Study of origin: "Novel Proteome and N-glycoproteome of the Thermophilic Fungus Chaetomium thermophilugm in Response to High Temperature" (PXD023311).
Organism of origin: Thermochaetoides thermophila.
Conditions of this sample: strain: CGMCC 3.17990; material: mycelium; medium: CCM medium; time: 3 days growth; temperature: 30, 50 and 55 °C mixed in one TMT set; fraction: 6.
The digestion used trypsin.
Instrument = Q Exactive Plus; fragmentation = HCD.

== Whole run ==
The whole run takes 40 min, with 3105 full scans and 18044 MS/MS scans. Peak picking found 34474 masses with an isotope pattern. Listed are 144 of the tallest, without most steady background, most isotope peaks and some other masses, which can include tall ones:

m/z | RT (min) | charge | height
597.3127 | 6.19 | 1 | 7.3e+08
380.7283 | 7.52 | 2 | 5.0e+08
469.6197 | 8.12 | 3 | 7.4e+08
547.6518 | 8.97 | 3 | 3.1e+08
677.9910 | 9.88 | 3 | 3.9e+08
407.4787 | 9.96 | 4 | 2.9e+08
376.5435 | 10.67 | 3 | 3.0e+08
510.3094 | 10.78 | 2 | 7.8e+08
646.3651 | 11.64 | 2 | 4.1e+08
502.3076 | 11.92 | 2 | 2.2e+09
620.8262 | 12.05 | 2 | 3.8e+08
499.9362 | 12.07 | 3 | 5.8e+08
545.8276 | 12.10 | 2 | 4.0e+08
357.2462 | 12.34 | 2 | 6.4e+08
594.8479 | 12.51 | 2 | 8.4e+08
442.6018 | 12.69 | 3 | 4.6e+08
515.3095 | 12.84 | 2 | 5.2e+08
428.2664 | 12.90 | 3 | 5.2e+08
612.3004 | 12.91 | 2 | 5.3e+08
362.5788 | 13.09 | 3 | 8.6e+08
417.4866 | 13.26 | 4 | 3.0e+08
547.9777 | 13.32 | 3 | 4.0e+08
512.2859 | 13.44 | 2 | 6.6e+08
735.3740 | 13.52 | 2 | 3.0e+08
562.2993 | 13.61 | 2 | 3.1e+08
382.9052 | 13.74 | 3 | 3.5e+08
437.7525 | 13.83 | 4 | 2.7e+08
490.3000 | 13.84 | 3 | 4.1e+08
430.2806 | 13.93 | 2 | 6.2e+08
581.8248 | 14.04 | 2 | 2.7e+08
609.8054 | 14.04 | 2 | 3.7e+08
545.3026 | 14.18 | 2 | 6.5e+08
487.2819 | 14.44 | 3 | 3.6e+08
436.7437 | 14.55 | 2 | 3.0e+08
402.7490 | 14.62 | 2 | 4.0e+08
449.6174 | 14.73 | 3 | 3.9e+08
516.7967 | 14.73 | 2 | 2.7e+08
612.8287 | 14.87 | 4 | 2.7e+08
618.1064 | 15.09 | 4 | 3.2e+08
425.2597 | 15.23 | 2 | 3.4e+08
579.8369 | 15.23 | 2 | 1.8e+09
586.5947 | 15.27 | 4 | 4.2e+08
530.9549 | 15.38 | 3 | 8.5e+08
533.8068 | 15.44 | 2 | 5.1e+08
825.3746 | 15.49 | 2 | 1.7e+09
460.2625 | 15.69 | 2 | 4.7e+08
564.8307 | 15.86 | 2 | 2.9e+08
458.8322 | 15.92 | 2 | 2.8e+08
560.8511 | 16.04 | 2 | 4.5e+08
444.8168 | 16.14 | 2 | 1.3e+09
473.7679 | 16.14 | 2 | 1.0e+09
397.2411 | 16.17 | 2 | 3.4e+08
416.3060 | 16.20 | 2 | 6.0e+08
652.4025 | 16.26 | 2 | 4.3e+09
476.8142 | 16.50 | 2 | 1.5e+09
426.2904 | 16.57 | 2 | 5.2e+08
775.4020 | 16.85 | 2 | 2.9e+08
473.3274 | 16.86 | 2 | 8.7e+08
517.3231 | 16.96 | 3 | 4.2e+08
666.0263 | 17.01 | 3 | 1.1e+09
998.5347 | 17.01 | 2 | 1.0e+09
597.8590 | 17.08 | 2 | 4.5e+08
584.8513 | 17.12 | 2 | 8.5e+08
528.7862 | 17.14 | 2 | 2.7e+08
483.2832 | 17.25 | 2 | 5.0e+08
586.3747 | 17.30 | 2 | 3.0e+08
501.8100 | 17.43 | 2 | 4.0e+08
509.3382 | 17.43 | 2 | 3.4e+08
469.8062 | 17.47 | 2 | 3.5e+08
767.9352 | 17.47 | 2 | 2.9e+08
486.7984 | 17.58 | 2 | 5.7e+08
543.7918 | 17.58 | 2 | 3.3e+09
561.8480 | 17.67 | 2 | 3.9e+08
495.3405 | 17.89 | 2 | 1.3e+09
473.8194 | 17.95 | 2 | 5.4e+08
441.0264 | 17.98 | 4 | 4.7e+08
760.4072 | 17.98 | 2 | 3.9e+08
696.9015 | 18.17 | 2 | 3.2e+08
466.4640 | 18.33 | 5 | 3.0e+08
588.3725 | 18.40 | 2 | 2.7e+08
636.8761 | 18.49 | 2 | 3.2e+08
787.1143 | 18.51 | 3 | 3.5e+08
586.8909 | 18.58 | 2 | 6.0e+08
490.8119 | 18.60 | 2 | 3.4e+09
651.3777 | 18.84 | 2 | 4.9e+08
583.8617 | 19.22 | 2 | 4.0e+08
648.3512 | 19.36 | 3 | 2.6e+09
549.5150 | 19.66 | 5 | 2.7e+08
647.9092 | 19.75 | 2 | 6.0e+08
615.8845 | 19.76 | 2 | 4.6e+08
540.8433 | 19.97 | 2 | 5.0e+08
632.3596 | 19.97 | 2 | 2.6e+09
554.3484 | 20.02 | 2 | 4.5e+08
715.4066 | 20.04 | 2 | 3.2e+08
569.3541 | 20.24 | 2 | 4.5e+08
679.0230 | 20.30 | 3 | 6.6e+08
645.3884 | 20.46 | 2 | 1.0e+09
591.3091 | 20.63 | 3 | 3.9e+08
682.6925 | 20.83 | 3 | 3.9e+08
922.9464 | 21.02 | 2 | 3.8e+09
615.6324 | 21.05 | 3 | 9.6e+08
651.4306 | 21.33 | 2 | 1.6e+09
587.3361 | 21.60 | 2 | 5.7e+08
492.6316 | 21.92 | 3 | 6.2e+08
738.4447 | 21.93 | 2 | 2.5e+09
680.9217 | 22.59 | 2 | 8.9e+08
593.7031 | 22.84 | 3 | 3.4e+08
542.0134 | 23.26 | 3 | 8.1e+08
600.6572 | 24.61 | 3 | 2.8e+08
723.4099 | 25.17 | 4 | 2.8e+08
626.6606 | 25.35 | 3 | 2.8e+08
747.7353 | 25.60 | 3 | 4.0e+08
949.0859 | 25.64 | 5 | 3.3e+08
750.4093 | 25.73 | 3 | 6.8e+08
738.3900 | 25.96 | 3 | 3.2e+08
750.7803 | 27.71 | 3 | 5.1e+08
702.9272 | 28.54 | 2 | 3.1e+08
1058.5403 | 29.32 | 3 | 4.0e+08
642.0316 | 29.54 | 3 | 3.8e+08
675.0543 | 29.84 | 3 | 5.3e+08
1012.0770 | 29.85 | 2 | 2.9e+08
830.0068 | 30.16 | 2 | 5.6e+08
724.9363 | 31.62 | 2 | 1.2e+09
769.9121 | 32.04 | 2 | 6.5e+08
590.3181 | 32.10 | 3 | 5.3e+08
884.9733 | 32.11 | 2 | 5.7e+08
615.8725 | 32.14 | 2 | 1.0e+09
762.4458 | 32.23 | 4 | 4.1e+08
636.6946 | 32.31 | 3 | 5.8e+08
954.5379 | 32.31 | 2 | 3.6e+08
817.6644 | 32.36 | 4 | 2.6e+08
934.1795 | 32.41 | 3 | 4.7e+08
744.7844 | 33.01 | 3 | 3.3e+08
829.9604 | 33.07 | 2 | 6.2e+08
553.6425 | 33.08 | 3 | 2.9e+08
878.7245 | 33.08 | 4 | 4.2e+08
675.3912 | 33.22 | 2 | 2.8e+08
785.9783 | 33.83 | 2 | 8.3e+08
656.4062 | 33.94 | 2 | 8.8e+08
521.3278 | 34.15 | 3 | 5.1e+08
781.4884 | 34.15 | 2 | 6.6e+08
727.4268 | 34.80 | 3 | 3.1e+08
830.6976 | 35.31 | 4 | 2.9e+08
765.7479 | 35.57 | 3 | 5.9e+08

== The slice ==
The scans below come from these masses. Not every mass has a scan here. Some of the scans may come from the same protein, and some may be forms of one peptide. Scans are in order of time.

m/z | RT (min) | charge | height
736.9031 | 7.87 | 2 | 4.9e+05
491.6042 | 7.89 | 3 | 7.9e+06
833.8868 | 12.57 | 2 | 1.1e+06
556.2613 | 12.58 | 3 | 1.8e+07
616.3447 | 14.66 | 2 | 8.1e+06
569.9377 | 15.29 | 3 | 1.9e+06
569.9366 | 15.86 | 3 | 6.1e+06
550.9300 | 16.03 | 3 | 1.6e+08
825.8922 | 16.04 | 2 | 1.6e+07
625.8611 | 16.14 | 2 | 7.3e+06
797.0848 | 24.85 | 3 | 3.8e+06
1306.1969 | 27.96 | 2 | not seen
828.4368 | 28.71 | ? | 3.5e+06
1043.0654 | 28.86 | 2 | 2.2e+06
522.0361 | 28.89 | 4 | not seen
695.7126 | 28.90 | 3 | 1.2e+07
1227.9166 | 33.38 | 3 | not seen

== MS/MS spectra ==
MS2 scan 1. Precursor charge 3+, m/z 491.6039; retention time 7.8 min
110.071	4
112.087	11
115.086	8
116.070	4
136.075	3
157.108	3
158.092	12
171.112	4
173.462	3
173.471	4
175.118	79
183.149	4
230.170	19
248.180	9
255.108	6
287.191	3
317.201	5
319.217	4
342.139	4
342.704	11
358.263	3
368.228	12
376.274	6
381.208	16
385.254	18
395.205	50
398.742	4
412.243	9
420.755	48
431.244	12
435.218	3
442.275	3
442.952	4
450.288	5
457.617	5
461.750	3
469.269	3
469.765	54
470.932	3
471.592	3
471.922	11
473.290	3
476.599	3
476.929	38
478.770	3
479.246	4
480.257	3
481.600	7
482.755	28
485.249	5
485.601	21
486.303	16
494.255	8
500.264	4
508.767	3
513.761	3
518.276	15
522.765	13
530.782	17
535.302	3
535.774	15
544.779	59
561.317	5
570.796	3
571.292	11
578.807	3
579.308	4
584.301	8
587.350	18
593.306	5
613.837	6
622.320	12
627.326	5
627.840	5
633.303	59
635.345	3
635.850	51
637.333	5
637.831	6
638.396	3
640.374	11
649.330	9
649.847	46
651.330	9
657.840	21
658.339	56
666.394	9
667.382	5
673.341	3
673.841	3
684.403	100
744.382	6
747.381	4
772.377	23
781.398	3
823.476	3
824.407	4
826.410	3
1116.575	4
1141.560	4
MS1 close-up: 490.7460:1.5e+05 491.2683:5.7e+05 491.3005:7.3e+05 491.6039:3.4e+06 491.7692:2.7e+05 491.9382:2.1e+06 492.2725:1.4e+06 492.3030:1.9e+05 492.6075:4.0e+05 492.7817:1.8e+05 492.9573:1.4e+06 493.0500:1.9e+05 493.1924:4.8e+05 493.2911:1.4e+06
Marked peaks: 175.12 is y1 +R | 385.25 is y3 +PL | 486.30 is y4 +T | 587.35 is y5 +T | 684.40 is y6 +P | 342.70 is y6 2+ | 420.76 is y7 2+ +R | 578.81 is y10 2+ +NSD | 317.20 is b1 +(tmt)-S | 431.24 is b2 +N | 518.28 is b3 +S | 633.30 is b4 +D | 395.21 is b5 2+ +R | 494.26 is b7 2+ +PT | 544.78 is b8 2+ +T | 593.31 is b9 2+ +P | 649.85 is b10 2+ +L | 157.11 is y1-H2O | 158.09 is y1-NH3 | 368.23 is y3-NH3 | 666.39 is y6-H2O | 667.38 is y6-NH3 | 823.48 is y7-NH3 | 412.24 is y7-NH3 2+ | 500.26 is b3-H2O | 772.38 is b5-NH3 | 435.22 is b6-NH3 2+ | 485.25 is b7-H2O 2+ | 535.77 is b8-H2O 2+ | 584.30 is b9-H2O 2+ | 485.60 is precursor-H2O 3+ | 112.09 is immonium R-NH3 | 230.17 is intact tag | 579.31 is y10 2+ isotope
Sequences that fit:
1. (tmt)-SNSDRPTTPLR [high]
Source protein: Uncharacterized protein (CTHT_0007400, G0RYP3, Chaetomium thermophilum)

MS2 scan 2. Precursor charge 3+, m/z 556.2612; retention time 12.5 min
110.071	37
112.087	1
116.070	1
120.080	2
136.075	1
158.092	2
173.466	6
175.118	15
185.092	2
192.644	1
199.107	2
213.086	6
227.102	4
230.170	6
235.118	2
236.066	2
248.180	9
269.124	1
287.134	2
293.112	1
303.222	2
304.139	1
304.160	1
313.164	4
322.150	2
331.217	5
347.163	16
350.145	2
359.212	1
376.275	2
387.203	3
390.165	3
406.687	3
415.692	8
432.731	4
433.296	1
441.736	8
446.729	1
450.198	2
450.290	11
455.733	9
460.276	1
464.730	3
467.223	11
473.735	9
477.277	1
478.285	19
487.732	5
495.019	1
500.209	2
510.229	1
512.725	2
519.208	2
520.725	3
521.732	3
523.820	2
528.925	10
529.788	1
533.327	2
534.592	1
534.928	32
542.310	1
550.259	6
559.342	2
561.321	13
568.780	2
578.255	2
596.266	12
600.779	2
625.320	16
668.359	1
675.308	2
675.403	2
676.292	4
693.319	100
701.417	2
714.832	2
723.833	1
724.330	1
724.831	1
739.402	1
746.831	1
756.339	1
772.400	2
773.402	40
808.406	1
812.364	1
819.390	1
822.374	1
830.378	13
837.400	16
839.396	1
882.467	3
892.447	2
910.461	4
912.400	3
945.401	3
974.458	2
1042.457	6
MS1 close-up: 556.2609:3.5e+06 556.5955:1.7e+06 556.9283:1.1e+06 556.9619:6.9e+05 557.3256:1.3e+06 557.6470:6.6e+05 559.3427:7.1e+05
Marked peaks: 175.12 is y1 +R | 304.16 is y2 +E | 467.22 is y3 +Y | 596.27 is y4 +E | 693.32 is y5 +P | 347.16 is y5 2+ | 830.38 is y6 +H | 415.69 is y6 2+ | 945.40 is y7 +D | 1042.46 is y8 +P | 521.73 is y8 2+ | 331.22 is b1 +(tmt)-T | 478.29 is b2 +F | 625.32 is b3 +M(ox) | 837.40 is b5 +PD | 974.46 is b6 +H | 487.73 is b6 2+ | 600.78 is b8 2+ +PE | 746.83 is b10 2+ +YE | 158.09 is y1-NH3 | 287.13 is y2-NH3 | 450.20 is y3-NH3 | 578.26 is y4-H2O | 675.31 is y5-H2O | 676.29 is y5-NH3 | 812.36 is y6-H2O | 406.69 is y6-H2O 2+ | 512.73 is y8-H2O 2+ | 460.28 is b2-H2O | 561.32 is b3-CH4SO | 773.40 is b5-CH4SO | 819.39 is b5-H2O | 910.46 is b6-CH4SO | 303.22 is a1 | 450.29 is a2 | 534.93 is precursor-CH4SO 3+ | 550.26 is precursor-H2O 3+ | 185.09 is int PD-CO | 199.11 is int PE-CO | 213.09 is int PD | 227.10 is int PE | 235.12 is int HP | 293.11 is int EY | 350.15 is int PDH | 390.17 is int PEY | 519.21 is int PEYE | 110.07 is immonium H | 112.09 is immonium R-NH3 | 120.08 is immonium F | 136.08 is immonium Y | 230.17 is intact tag
Sequences that fit:
1. (tmt)-TFM(ox)PDHPEYER [high]
Source protein: 60S acidic ribosomal protein P0 (CTHT_0067070, G0SGP3, Chaetomium thermophilum)

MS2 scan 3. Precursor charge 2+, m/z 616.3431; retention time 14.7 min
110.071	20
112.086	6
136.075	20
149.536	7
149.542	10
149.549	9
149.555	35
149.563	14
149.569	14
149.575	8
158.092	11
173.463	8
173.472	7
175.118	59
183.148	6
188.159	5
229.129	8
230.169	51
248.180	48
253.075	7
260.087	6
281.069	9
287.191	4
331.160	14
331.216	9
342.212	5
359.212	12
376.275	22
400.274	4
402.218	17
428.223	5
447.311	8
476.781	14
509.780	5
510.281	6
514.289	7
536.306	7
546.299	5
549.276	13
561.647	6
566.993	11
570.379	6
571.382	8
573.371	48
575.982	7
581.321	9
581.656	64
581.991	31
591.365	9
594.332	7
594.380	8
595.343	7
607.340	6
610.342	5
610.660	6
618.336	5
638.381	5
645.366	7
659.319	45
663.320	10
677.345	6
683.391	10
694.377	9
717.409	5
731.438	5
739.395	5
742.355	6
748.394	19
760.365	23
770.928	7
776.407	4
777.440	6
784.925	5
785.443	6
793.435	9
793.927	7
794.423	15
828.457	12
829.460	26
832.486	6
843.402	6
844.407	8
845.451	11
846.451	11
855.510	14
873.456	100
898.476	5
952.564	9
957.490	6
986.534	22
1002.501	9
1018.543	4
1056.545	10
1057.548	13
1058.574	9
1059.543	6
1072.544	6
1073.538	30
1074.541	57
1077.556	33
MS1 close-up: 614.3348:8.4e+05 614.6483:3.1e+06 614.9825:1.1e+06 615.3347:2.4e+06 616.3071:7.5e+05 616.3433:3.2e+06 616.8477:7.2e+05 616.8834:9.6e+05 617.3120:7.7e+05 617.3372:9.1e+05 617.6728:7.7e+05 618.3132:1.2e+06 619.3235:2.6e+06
Marked peaks: 175.12 is y1 +R | 573.37 is y5 | 287.19 is y5 2+ | 359.21 is b1 +(tmt)-E | 659.32 is b4 +GQD | 760.37 is b5 +T | 873.46 is b6 +L | 986.53 is b7 +L | 158.09 is y1-NH3 | 229.13 is y2-NH3 | 342.21 is y3-NH3 | 742.36 is b5-H2O | 331.22 is a1 | 845.45 is a6 | 607.34 is precursor-H2O 2+ | 112.09 is immonium R-NH3 | 230.17 is intact tag | 846.45 is a6 isotope
Sequences that fit:
1. (tmt)-EGQDTLLAR [high]
Source protein: Uncharacterized protein (CTHT_0007400, G0RYP3, Chaetomium thermophilum)

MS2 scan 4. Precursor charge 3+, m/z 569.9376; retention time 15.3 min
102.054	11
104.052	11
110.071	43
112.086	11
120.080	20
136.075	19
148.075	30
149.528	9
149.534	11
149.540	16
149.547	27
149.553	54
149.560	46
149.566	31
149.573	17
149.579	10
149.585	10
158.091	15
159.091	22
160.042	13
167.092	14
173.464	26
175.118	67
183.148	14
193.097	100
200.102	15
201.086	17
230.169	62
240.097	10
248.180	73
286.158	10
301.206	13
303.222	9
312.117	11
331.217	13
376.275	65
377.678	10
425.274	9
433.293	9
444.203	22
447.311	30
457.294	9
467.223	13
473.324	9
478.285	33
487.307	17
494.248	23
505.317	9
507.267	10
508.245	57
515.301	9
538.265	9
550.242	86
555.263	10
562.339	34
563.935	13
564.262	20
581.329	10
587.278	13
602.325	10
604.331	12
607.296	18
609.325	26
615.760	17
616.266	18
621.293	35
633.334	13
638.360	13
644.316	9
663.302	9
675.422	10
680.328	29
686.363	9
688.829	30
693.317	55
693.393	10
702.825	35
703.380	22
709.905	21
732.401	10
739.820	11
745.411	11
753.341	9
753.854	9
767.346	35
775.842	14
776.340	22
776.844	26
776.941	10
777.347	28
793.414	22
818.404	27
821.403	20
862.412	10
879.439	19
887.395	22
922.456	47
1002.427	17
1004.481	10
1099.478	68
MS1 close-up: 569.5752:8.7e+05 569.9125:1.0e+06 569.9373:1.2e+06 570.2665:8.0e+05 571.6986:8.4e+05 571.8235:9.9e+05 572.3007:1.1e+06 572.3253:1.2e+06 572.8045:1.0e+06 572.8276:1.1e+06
Against scan 2, the neutral mass is about 41.03 Da heavier. Shared peaks include that scan's b1, b2, y1, y3 and y5. Moved by the same mass, divided by the ion's charge: scan 2's b6 2+ to 508.25, b8 2+ to 621.29, b10 2+ to 767.35.
Marked peaks: 175.12 is y1 +R | 467.22 is y3 +YE | 693.32 is y5 +PE | 887.40 is y6 +H(cam) | 444.20 is y6 2+ | 1002.43 is y7 +D | 1099.48 is y8 +P | 550.24 is y8 2+ | 615.76 is y9 2+ +M | 331.22 is b1 +(tmt)-T | 478.29 is b2 +F | 609.33 is b3 +M | 821.40 is b5 +PD | 508.25 is b6 2+ +H(cam) | 621.29 is b8 2+ +PE | 702.83 is b9 2+ +Y | 767.35 is b10 2+ +E | 158.09 is y1-NH3 | 303.22 is a1 | 581.33 is a3 | 793.41 is a5 | 563.94 is precursor-H2O 3+ | 564.26 is precursor-NH3 3+ | 102.05 is immonium E | 104.05 is immonium M | 110.07 is immonium H | 112.09 is immonium R-NH3 | 120.08 is immonium F | 136.08 is immonium Y | 230.17 is intact tag | 616.27 is y9 2+ isotope
Sequences that fit:
1. (tmt)-TFMPDH(cam)PEYER [fairly high]
Source protein: 60S acidic ribosomal protein P0 (CTHT_0067070, G0SGP3, Chaetomium thermophilum)

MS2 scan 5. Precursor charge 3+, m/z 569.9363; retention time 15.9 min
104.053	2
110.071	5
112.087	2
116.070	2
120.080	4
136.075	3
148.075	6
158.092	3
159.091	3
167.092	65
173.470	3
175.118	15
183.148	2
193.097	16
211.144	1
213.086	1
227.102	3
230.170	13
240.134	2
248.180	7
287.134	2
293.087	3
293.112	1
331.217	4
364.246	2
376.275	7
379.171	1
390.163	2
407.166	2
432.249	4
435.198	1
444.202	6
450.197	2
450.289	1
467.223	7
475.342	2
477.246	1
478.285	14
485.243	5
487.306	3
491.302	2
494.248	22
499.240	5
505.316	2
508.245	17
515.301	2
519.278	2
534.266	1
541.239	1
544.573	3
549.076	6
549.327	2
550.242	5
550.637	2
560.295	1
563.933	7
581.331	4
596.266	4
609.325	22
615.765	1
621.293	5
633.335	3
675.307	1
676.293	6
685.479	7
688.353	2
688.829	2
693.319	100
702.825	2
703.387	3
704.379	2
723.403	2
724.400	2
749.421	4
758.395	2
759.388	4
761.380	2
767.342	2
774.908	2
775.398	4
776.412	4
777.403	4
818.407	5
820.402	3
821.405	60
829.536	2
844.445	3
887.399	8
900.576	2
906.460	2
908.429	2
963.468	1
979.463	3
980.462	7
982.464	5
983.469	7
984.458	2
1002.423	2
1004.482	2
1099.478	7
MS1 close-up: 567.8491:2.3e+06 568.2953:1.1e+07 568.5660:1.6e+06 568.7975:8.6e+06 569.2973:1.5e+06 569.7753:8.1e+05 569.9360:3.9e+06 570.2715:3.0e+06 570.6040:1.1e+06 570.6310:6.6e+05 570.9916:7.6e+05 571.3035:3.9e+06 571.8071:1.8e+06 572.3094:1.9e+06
Same precursor as scan 4. The peaks in common include scan 4's y3, y5, y6, y6 2+, y7, y8, y8 2+ and y9 2+.
Marked peaks: 175.12 is y1 +R | 467.22 is y3 +YE | 596.27 is y4 +E | 693.32 is y5 +P | 887.40 is y6 +H(cam) | 444.20 is y6 2+ | 1002.42 is y7 +D | 1099.48 is y8 +P | 550.24 is y8 2+ | 615.77 is y9 2+ +M | 331.22 is b1 +(tmt)-T | 478.29 is b2 +F | 609.33 is b3 +M | 821.41 is b5 +PD | 508.25 is b6 2+ +H(cam) | 621.29 is b8 2+ +PE | 702.83 is b9 2+ +Y | 767.34 is b10 2+ +E | 158.09 is y1-NH3 | 287.13 is y2-NH3 | 450.20 is y3-NH3 | 675.31 is y5-H2O | 676.29 is y5-NH3 | 435.20 is y6-H2O 2+ | 541.24 is y8-H2O 2+ | 499.24 is b6-H2O 2+ | 450.29 is a2 | 581.33 is a3 | 563.93 is precursor-H2O 3+ | 213.09 is int PD | 227.10 is int PE | 293.11 is int EY | 390.16 is int PEY | 407.17 is int PDH(cam) | 104.05 is immonium M | 110.07 is immonium H | 112.09 is immonium R-NH3 | 120.08 is immonium F | 136.08 is immonium Y | 230.17 is intact tag
Sequences that fit:
1. (tmt)-TFMPDH(cam)PEYER [fairly high]
Source protein: 60S acidic ribosomal protein P0 (CTHT_0067070, G0SGP3, Chaetomium thermophilum)

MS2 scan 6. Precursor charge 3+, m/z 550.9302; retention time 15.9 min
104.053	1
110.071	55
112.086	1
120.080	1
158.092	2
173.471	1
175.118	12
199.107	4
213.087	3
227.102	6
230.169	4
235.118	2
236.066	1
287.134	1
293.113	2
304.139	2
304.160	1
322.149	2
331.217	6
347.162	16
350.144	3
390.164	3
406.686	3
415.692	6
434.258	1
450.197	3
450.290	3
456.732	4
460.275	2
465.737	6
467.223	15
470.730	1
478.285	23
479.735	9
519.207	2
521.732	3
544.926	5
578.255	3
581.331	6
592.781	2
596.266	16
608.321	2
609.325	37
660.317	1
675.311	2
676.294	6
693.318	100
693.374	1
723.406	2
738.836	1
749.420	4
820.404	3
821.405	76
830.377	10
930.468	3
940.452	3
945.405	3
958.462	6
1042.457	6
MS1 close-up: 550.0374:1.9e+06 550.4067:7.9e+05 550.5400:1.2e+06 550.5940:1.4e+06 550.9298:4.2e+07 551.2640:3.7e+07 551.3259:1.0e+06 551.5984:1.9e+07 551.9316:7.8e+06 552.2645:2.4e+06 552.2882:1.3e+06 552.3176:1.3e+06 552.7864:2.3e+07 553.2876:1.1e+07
Relative to scan 5, this peptide measures about 57.02 Da lighter. Shared peaks include scan 5's b1, b2, b3, b5, y1, y3, y4 and y5. Moved by the same mass, divided by the ion's charge: that scan's b6 2+ to 479.74, b8 2+ to 592.78, b10 2+ to 738.84, y6 to 830.38, y6 2+ to 415.69.
Marked peaks: 175.12 is y1 +R | 304.16 is y2 +E | 467.22 is y3 +Y | 596.27 is y4 +E | 693.32 is y5 +P | 347.16 is y5 2+ | 830.38 is y6 +H | 415.69 is y6 2+ | 945.41 is y7 +D | 1042.46 is y8 +P | 521.73 is y8 2+ | 331.22 is b1 +(tmt)-T | 478.29 is b2 +F | 609.33 is b3 +M | 821.41 is b5 +PD | 958.46 is b6 +H | 479.74 is b6 2+ | 592.78 is b8 2+ +PE | 738.84 is b10 2+ +YE | 158.09 is y1-NH3 | 287.13 is y2-NH3 | 450.20 is y3-NH3 | 578.26 is y4-H2O | 675.31 is y5-H2O | 676.29 is y5-NH3 | 406.69 is y6-H2O 2+ | 460.28 is b2-H2O | 940.45 is b6-H2O | 470.73 is b6-H2O 2+ | 450.29 is a2 | 581.33 is a3 | 930.47 is a6 | 544.93 is precursor-H2O 3+ | 199.11 is int PE-CO | 213.09 is int PD | 227.10 is int PE | 235.12 is int HP | 293.11 is int EY | 350.14 is int PDH | 390.16 is int PEY | 519.21 is int PEYE | 104.05 is immonium M | 110.07 is immonium H | 112.09 is immonium R-NH3 | 120.08 is immonium F | 230.17 is intact tag
Sequences that fit:
1. (tmt)-TFMPDHPEYER [high]
Source protein: 60S acidic ribosomal protein P0 (CTHT_0067070, G0SGP3, Chaetomium thermophilum)

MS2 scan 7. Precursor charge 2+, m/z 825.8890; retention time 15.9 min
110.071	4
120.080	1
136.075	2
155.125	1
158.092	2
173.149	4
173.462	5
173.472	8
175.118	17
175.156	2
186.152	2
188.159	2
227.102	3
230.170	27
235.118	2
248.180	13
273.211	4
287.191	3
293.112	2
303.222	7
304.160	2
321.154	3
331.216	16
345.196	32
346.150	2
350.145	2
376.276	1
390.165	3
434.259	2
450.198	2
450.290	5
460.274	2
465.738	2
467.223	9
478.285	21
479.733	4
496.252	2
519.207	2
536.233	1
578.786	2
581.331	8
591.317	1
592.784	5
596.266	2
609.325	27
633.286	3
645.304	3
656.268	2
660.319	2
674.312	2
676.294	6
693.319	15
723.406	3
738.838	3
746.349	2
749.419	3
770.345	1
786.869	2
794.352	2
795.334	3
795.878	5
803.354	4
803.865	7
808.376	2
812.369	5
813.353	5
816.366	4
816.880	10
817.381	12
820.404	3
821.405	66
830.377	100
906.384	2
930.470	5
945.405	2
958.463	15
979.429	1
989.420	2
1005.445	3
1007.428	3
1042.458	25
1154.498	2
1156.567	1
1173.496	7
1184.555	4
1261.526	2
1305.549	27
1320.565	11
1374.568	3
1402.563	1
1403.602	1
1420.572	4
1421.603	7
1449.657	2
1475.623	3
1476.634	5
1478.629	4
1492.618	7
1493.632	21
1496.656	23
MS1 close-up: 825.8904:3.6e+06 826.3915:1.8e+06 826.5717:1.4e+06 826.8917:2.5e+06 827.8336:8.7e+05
Same neutral mass as scan 6, at another charge and at about the same time. Recurring here: that scan's y1, y2, y3, y4, y5, y6, y7 and y8.
Marked peaks: 175.12 is y1 +R | 304.16 is y2 +E | 467.22 is y3 +Y | 596.27 is y4 +E | 693.32 is y5 +P | 830.38 is y6 +H | 945.41 is y7 +D | 1042.46 is y8 +P | 1173.50 is y9 +M | 1320.57 is y10 +F | 331.22 is b1 +(tmt)-T | 478.29 is b2 +F | 609.33 is b3 +M | 821.41 is b5 +PD | 958.46 is b6 +H | 479.73 is b6 2+ | 1184.56 is b8 +PE | 592.78 is b8 2+ | 674.31 is b9 2+ +Y | 738.84 is b10 2+ +E | 158.09 is y1-NH3 | 450.20 is y3-NH3 | 676.29 is y5-NH3 | 812.37 is y6-H2O | 813.35 is y6-NH3 | 460.27 is b2-H2O | 591.32 is b3-H2O | 303.22 is a1 | 450.29 is a2 | 581.33 is a3 | 930.47 is a6 | 1156.57 is a8 | 816.88 is precursor-H2O 2+ | 817.38 is precursor-NH3 2+ | 227.10 is int PE | 235.12 is int HP | 293.11 is int EY | 350.15 is int PDH | 390.17 is int PEY | 519.21 is int PEYE | 110.07 is immonium H | 120.08 is immonium F | 136.08 is immonium Y | 230.17 is intact tag
Sequences that fit:
1. (tmt)-TFMPDHPEYER [high]
Source protein: 60S acidic ribosomal protein P0 (CTHT_0067070, G0SGP3, Chaetomium thermophilum)

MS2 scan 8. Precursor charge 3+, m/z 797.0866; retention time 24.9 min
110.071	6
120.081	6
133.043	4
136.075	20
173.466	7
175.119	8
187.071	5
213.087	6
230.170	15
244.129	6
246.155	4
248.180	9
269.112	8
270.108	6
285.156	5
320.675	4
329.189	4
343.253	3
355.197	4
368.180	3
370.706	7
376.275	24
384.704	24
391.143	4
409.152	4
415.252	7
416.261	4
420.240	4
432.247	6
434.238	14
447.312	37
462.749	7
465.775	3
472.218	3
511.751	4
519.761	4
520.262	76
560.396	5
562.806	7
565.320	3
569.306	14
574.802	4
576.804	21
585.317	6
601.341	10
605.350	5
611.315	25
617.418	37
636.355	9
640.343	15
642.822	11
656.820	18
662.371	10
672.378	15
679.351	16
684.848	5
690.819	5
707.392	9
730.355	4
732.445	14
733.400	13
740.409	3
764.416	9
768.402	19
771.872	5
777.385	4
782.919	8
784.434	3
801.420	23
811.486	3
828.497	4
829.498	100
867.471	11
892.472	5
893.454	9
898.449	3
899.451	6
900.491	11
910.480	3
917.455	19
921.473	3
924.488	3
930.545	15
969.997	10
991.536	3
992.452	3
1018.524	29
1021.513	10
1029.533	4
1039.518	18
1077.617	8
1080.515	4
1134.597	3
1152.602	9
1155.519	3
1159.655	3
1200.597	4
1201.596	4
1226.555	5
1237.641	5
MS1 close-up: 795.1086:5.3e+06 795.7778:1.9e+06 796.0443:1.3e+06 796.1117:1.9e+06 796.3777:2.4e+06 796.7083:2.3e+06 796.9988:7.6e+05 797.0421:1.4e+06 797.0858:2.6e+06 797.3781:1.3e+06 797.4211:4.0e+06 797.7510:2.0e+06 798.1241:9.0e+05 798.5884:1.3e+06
Marked peaks: 376.28 is y1 +K(tmt) | 447.31 is y2 +A | 560.40 is y3 +I | 617.42 is y4 +G | 732.45 is y5 +D | 829.50 is y6 +P | 415.25 is y6 2+ | 930.55 is y7 +T | 465.78 is y7 2+ | 1077.62 is y8 +F | 1237.64 is y9 +C(cam) | 432.25 is b2 +(tmt)-AM | 569.31 is b3 +H | 285.16 is b3 2+ | 640.34 is b4 +A | 320.68 is b4 2+ | 768.40 is b5 +Q | 384.70 is b5 2+ | 867.47 is b6 +V | 434.24 is b6 2+ | 924.49 is b7 +G | 462.75 is b7 2+ | 1039.52 is b8 +D | 520.26 is b8 2+ | 1152.60 is b9 +L | 576.80 is b9 2+ | 656.82 is b10 2+ +C(cam) | 730.36 is b11 2+ +F | 811.49 is y6-H2O | 1021.51 is b8-H2O | 511.75 is b8-NH3 2+ | 1134.60 is b9-H2O | 771.87 is b12-H2O 2+ | 740.41 is a5 | 213.09 is int PD | 270.11 is int PDG | 391.14 is int C(cam)FT-H2O | 409.15 is int C(cam)FT | 110.07 is immonium H | 120.08 is immonium F | 133.04 is immonium C(cam) | 230.17 is intact tag
Sequences that fit:
1. (tmt)-AMHAQVGDLC(cam)FTPDGIAK(tmt) [high]
Source protein: Radical SAM core domain-containing protein (CTHT_0030640, G0S444, Chaetomium thermophilum)

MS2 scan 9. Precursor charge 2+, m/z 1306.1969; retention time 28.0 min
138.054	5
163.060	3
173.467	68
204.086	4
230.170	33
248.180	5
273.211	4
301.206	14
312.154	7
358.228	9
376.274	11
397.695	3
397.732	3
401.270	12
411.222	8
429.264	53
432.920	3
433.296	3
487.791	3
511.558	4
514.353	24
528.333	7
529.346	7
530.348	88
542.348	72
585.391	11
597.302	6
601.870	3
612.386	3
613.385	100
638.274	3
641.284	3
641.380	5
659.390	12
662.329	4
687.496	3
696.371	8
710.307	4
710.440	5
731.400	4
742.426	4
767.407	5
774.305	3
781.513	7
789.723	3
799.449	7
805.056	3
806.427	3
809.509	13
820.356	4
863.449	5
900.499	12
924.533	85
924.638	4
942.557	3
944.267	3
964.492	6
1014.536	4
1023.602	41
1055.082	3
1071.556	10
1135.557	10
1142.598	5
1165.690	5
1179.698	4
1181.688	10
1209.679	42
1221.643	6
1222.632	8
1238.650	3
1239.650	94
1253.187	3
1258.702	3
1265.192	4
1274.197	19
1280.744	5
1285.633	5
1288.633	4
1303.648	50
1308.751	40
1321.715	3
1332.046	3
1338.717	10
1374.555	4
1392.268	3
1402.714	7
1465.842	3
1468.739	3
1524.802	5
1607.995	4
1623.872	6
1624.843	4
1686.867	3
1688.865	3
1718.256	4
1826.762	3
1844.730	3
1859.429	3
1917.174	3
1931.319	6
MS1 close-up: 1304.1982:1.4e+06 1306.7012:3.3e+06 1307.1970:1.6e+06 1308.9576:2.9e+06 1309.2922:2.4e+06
Marked peaks: 376.27 is y1 +K(tmt) | 433.30 is y2 +G | 530.35 is y3 +P | 659.39 is y4 +E | 806.43 is y5 +M(ox) | 863.45 is y6 +G | 964.49 is y7 +T | 1135.56 is y9 +GN | 1303.65 is y11 +PA | 1402.71 is y12 +V | 301.21 is b1 +(tmt)-A | 358.23 is b2 +G | 429.26 is b3 +A | 542.35 is b4 +I | 613.39 is b5 +A | 710.44 is b6 +P | 809.51 is b7 +V | 924.53 is b8 +D | 1023.60 is b9 +V | 1209.68 is b10 +W | 1308.75 is b11 +V | 641.38 is y4-H2O | 742.43 is y5-CH4SO | 799.45 is y6-CH4SO | 900.50 is y7-CH4SO | 1014.54 is y8-CH4SO | 1071.56 is y9-CH4SO | 1142.60 is y10-CH4SO | 1239.65 is y11-CH4SO | 1285.63 is y11-H2O | 1338.72 is y12-CH4SO | 1524.80 is y13-CH4SO | 1623.87 is y14-CH4SO | 273.21 is a1 | 401.27 is a3 | 514.35 is a4 | 585.39 is a5 | 781.51 is a7 | 1181.69 is a10 | 1280.74 is a11 | 1274.20 is precursor-CH4SO 2+ | 312.15 is int PVD | 411.22 is int PVDV | 597.30 is int PVDVW | 696.37 is int PVDVWV | 230.17 is intact tag
Sequences that fit:
1. (tmt)-AGAIAPVDVWVPAGNTGM(ox)EPGK(tmt) [high]
Source protein: 60S acidic ribosomal protein P0 (CTHT_0067070, G0SGP3, Chaetomium thermophilum)

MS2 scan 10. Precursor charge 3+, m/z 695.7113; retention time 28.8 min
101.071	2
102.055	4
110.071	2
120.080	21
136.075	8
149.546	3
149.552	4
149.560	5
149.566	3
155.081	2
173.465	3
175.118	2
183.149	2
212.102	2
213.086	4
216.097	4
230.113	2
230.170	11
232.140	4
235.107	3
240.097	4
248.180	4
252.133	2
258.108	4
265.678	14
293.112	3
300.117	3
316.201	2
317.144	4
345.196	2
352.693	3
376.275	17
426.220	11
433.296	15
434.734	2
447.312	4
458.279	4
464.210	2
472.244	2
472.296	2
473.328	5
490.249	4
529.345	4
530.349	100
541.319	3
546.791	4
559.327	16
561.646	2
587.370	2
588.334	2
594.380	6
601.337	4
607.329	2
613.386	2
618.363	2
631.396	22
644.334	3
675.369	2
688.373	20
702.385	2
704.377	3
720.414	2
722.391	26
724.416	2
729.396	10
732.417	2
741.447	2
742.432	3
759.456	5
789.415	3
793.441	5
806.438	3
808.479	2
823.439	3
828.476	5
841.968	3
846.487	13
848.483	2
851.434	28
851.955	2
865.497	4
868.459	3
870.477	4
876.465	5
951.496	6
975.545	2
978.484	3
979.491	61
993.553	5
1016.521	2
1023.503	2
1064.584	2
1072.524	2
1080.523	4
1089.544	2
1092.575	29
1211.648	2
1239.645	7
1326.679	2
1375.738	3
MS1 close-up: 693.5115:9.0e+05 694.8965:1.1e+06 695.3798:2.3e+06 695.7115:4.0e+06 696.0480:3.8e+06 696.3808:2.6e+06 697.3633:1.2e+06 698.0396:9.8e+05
Marked peaks: 376.28 is y1 +K(tmt) | 433.30 is y2 +G | 530.35 is y3 +P | 265.68 is y3 2+ | 631.40 is y4 +T | 316.20 is y4 2+ | 759.46 is y5 +Q | 846.49 is y6 +S | 993.55 is y7 +F | 345.20 is b1 +(tmt)-D | 458.28 is b2 +L | 559.33 is b3 +T | 722.39 is b4 +Y | 851.43 is b5 +E | 979.49 is b6 +Q | 1092.58 is b7 +L | 1239.65 is b8 +F | 1326.68 is b9 +S | 613.39 is y4-H2O | 741.45 is y5-H2O | 742.43 is y5-NH3 | 828.48 is y6-H2O | 975.55 is y7-H2O | 541.32 is b3-H2O | 704.38 is b4-H2O | 823.44 is a5 | 951.50 is a6 | 1064.58 is a7 | 1211.65 is a8 | 155.08 is int PG | 212.10 is int QT-H2O | 216.10 is int SQ | 230.11 is int QT | 235.11 is int FS | 240.10 is int EQ-H2O | 258.11 is int EQ | 293.11 is int YE | 317.14 is int SQT | 464.21 is int FSQT | 101.07 is immonium Q | 102.06 is immonium E | 120.08 is immonium F | 136.08 is immonium Y | 230.17 is intact tag
Sequences that fit:
1. (tmt)-DLTYEQLFSQTPGK(tmt) [high]
Source protein: Nucleoporin NUP170 (NUP170, G0S7B6, Chaetomium thermophilum)

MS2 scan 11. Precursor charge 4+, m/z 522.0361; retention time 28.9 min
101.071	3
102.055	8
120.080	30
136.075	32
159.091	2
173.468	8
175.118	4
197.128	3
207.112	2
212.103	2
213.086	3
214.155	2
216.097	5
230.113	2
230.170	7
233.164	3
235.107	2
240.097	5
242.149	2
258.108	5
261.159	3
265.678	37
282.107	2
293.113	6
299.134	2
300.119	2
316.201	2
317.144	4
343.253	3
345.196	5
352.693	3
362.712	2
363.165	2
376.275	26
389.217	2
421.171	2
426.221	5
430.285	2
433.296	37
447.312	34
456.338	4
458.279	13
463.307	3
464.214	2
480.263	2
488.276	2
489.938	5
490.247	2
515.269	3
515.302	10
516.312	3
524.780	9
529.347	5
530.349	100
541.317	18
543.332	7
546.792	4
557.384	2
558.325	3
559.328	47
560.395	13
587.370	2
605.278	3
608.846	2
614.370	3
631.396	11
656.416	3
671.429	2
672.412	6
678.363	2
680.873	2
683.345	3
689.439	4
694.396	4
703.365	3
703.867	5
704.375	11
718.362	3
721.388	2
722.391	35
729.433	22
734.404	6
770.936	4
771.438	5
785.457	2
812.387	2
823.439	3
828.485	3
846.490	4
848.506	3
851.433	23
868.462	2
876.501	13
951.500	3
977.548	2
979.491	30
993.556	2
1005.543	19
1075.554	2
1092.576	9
The same neutral mass as scan 10, at another charge and at about the same time. Recurring here: that scan's y1, y2, y3, y3 2+, y4, y4 2+, y6 and y7.
Marked peaks: 376.28 is y1 +K(tmt) | 433.30 is y2 +G | 530.35 is y3 +P | 265.68 is y3 2+ | 631.40 is y4 +T | 316.20 is y4 2+ | 846.49 is y6 +SQ | 993.56 is y7 +F | 345.20 is b1 +(tmt)-D | 458.28 is b2 +L | 559.33 is b3 +T | 722.39 is b4 +Y | 851.43 is b5 +E | 979.49 is b6 +Q | 1092.58 is b7 +L | 614.37 is y4-NH3 | 488.28 is y7-H2O 2+ | 608.85 is y9-H2O 2+ | 541.32 is b3-H2O | 704.38 is b4-H2O | 1075.55 is b7-NH3 | 430.29 is a2 | 694.40 is a4 | 823.44 is a5 | 951.50 is a6 | 207.11 is int FS-CO | 212.10 is int QT-H2O | 214.16 is int QL-CO | 216.10 is int SQ | 230.11 is int QT | 233.16 is int LF-CO | 235.11 is int FS | 240.10 is int EQ-H2O | 242.15 is int QL | 258.11 is int EQ | 261.16 is int LF | 293.11 is int YE | 299.13 is int SQT-H2O | 317.14 is int SQT | 363.17 is int FSQ | 389.22 is int QLF | 421.17 is int YEQ | 464.21 is int FSQT | 101.07 is immonium Q | 102.06 is immonium E | 120.08 is immonium F | 136.08 is immonium Y | 230.17 is intact tag
Sequences that fit:
1. (tmt)-DLTYEQLFSQTPGK(tmt) [high]
Source protein: Nucleoporin NUP170 (NUP170, G0S7B6, Chaetomium thermophilum)
Probably co-isolated: (tmt)-IITDGFEIAK(tmt) (3+, m/z 522.32): 447.31 is y2 | 456.34 is b2 | 557.38 is b3 | 560.40 is y3 | 672.41 is b4 | 689.44 is y4 | 729.43 is b5 | 876.50 is b6 | 1005.54 is b7

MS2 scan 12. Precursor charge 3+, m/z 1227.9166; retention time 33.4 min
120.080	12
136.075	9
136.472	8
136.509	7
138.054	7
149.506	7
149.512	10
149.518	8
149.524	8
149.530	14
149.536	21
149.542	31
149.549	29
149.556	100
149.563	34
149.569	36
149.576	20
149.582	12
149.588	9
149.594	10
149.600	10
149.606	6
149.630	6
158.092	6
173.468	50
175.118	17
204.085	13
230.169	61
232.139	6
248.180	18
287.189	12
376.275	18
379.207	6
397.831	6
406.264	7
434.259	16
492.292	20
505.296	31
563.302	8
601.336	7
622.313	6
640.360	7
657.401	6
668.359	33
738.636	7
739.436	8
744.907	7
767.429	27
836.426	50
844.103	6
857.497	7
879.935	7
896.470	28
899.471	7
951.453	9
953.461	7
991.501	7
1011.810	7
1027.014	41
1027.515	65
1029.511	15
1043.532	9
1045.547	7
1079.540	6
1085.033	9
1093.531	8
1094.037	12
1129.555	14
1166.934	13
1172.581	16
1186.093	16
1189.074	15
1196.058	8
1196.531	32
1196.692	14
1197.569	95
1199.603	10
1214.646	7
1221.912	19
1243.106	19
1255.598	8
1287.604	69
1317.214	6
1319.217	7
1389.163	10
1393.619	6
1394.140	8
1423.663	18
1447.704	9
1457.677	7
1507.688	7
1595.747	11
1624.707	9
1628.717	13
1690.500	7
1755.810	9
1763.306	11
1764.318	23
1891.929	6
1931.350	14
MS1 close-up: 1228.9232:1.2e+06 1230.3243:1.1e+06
Marked peaks: 175.12 is y1 +R | 232.14 is y2 +G | 379.21 is y3 +F | 492.29 is y4 +L | 836.43 is y7 +QSE | 951.45 is y8 +D | 1196.53 is y10 +NM | 1624.71 is y14 | 991.50 is y15 2+ +K(tmt) | 1027.01 is y16 2+ +A | 1197.57 is y19 2+ +PED | 1457.68 is y23 2+ | 287.19 is b1 +(tmt)-G | 434.26 is b2 +F | 505.30 is b3 +A | 668.36 is b4 +Y | 767.43 is b5 +V | 896.47 is b6 +E | 1043.53 is b7 +F | 1172.58 is b8 +E | 1287.60 is b9 +D | 1628.72 is b12 +PED | 1093.53 is b15 2+ +AK(tmt)E | 1243.11 is b18 2+ +AID | 158.09 is y1-NH3 | 1189.07 is y19-NH3 2+ | 1085.03 is b15-NH3 2+ | 406.26 is a2 | 640.36 is a4 | 739.44 is a5 | 1221.91 is precursor-NH3 3+ | 120.08 is immonium F | 136.08 is immonium Y | 230.17 is intact tag | 1027.52 is y16 2+ isotope | 1094.04 is b15 2+ isotope
Sequences that fit:
1. (tmt)-GFAYVEFEDPEDAK(tmt)EAIDNMDQSELFGR picked at isotope +1 [fairly high]
Source protein: Putative cyclophilin protein (CTHT_0002650, G0RZE2, Chaetomium thermophilum)

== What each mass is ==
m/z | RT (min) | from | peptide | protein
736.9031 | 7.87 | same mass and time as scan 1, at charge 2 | (tmt)-SNSDRPTTPLR | Uncharacterized protein (G0RYP3)
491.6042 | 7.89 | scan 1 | (tmt)-SNSDRPTTPLR | Uncharacterized protein (G0RYP3)
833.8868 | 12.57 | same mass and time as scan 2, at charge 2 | (tmt)-TFM(ox)PDHPEYER | 60S acidic ribosomal protein P0 (G0SGP3)
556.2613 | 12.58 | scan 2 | (tmt)-TFM(ox)PDHPEYER | 60S acidic ribosomal protein P0 (G0SGP3)
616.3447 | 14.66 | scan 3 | (tmt)-EGQDTLLAR | Uncharacterized protein (G0RYP3)
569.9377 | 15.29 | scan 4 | (tmt)-TFMPDH(cam)PEYER | 60S acidic ribosomal protein P0 (G0SGP3)
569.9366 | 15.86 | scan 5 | (tmt)-TFMPDH(cam)PEYER | 60S acidic ribosomal protein P0 (G0SGP3)
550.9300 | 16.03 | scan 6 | (tmt)-TFMPDHPEYER | 60S acidic ribosomal protein P0 (G0SGP3)
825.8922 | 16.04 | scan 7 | (tmt)-TFMPDHPEYER | 60S acidic ribosomal protein P0 (G0SGP3)
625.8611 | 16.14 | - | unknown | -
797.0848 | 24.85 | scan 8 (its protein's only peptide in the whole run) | (tmt)-AMHAQVGDLC(cam)FTPDGIAK(tmt) | Radical SAM core domain-containing protein (G0S444) (rests on one peptide)
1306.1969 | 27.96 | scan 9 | (tmt)-AGAIAPVDVWVPAGNTGM(ox)EPGK(tmt) | 60S acidic ribosomal protein P0 (G0SGP3)
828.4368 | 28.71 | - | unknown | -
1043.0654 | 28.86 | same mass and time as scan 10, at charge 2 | (tmt)-DLTYEQLFSQTPGK(tmt) | NUP170
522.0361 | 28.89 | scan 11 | (tmt)-DLTYEQLFSQTPGK(tmt) | NUP170
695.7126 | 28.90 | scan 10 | (tmt)-DLTYEQLFSQTPGK(tmt) | NUP170
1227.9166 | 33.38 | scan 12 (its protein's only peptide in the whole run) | (tmt)-GFAYVEFEDPEDAK(tmt)EAIDNMDQSELFGR picked at isotope +1 | Putative cyclophilin protein (G0RZE2) (rests on one peptide)

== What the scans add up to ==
- Scans 1 and 3: 2 peptides of Uncharacterized protein (CTHT_0007400, G0RYP3, Chaetomium thermophilum). These scans cover residues 151-161 and 437-445 of its 2563 residues.
- Scans 2, 4, 5, 6, 7 and 9: 2 peptides of 60S acidic ribosomal protein P0 (CTHT_0067070, G0SGP3, Chaetomium thermophilum). These scans cover residues 65-75 and 111-132 of its 312 residues.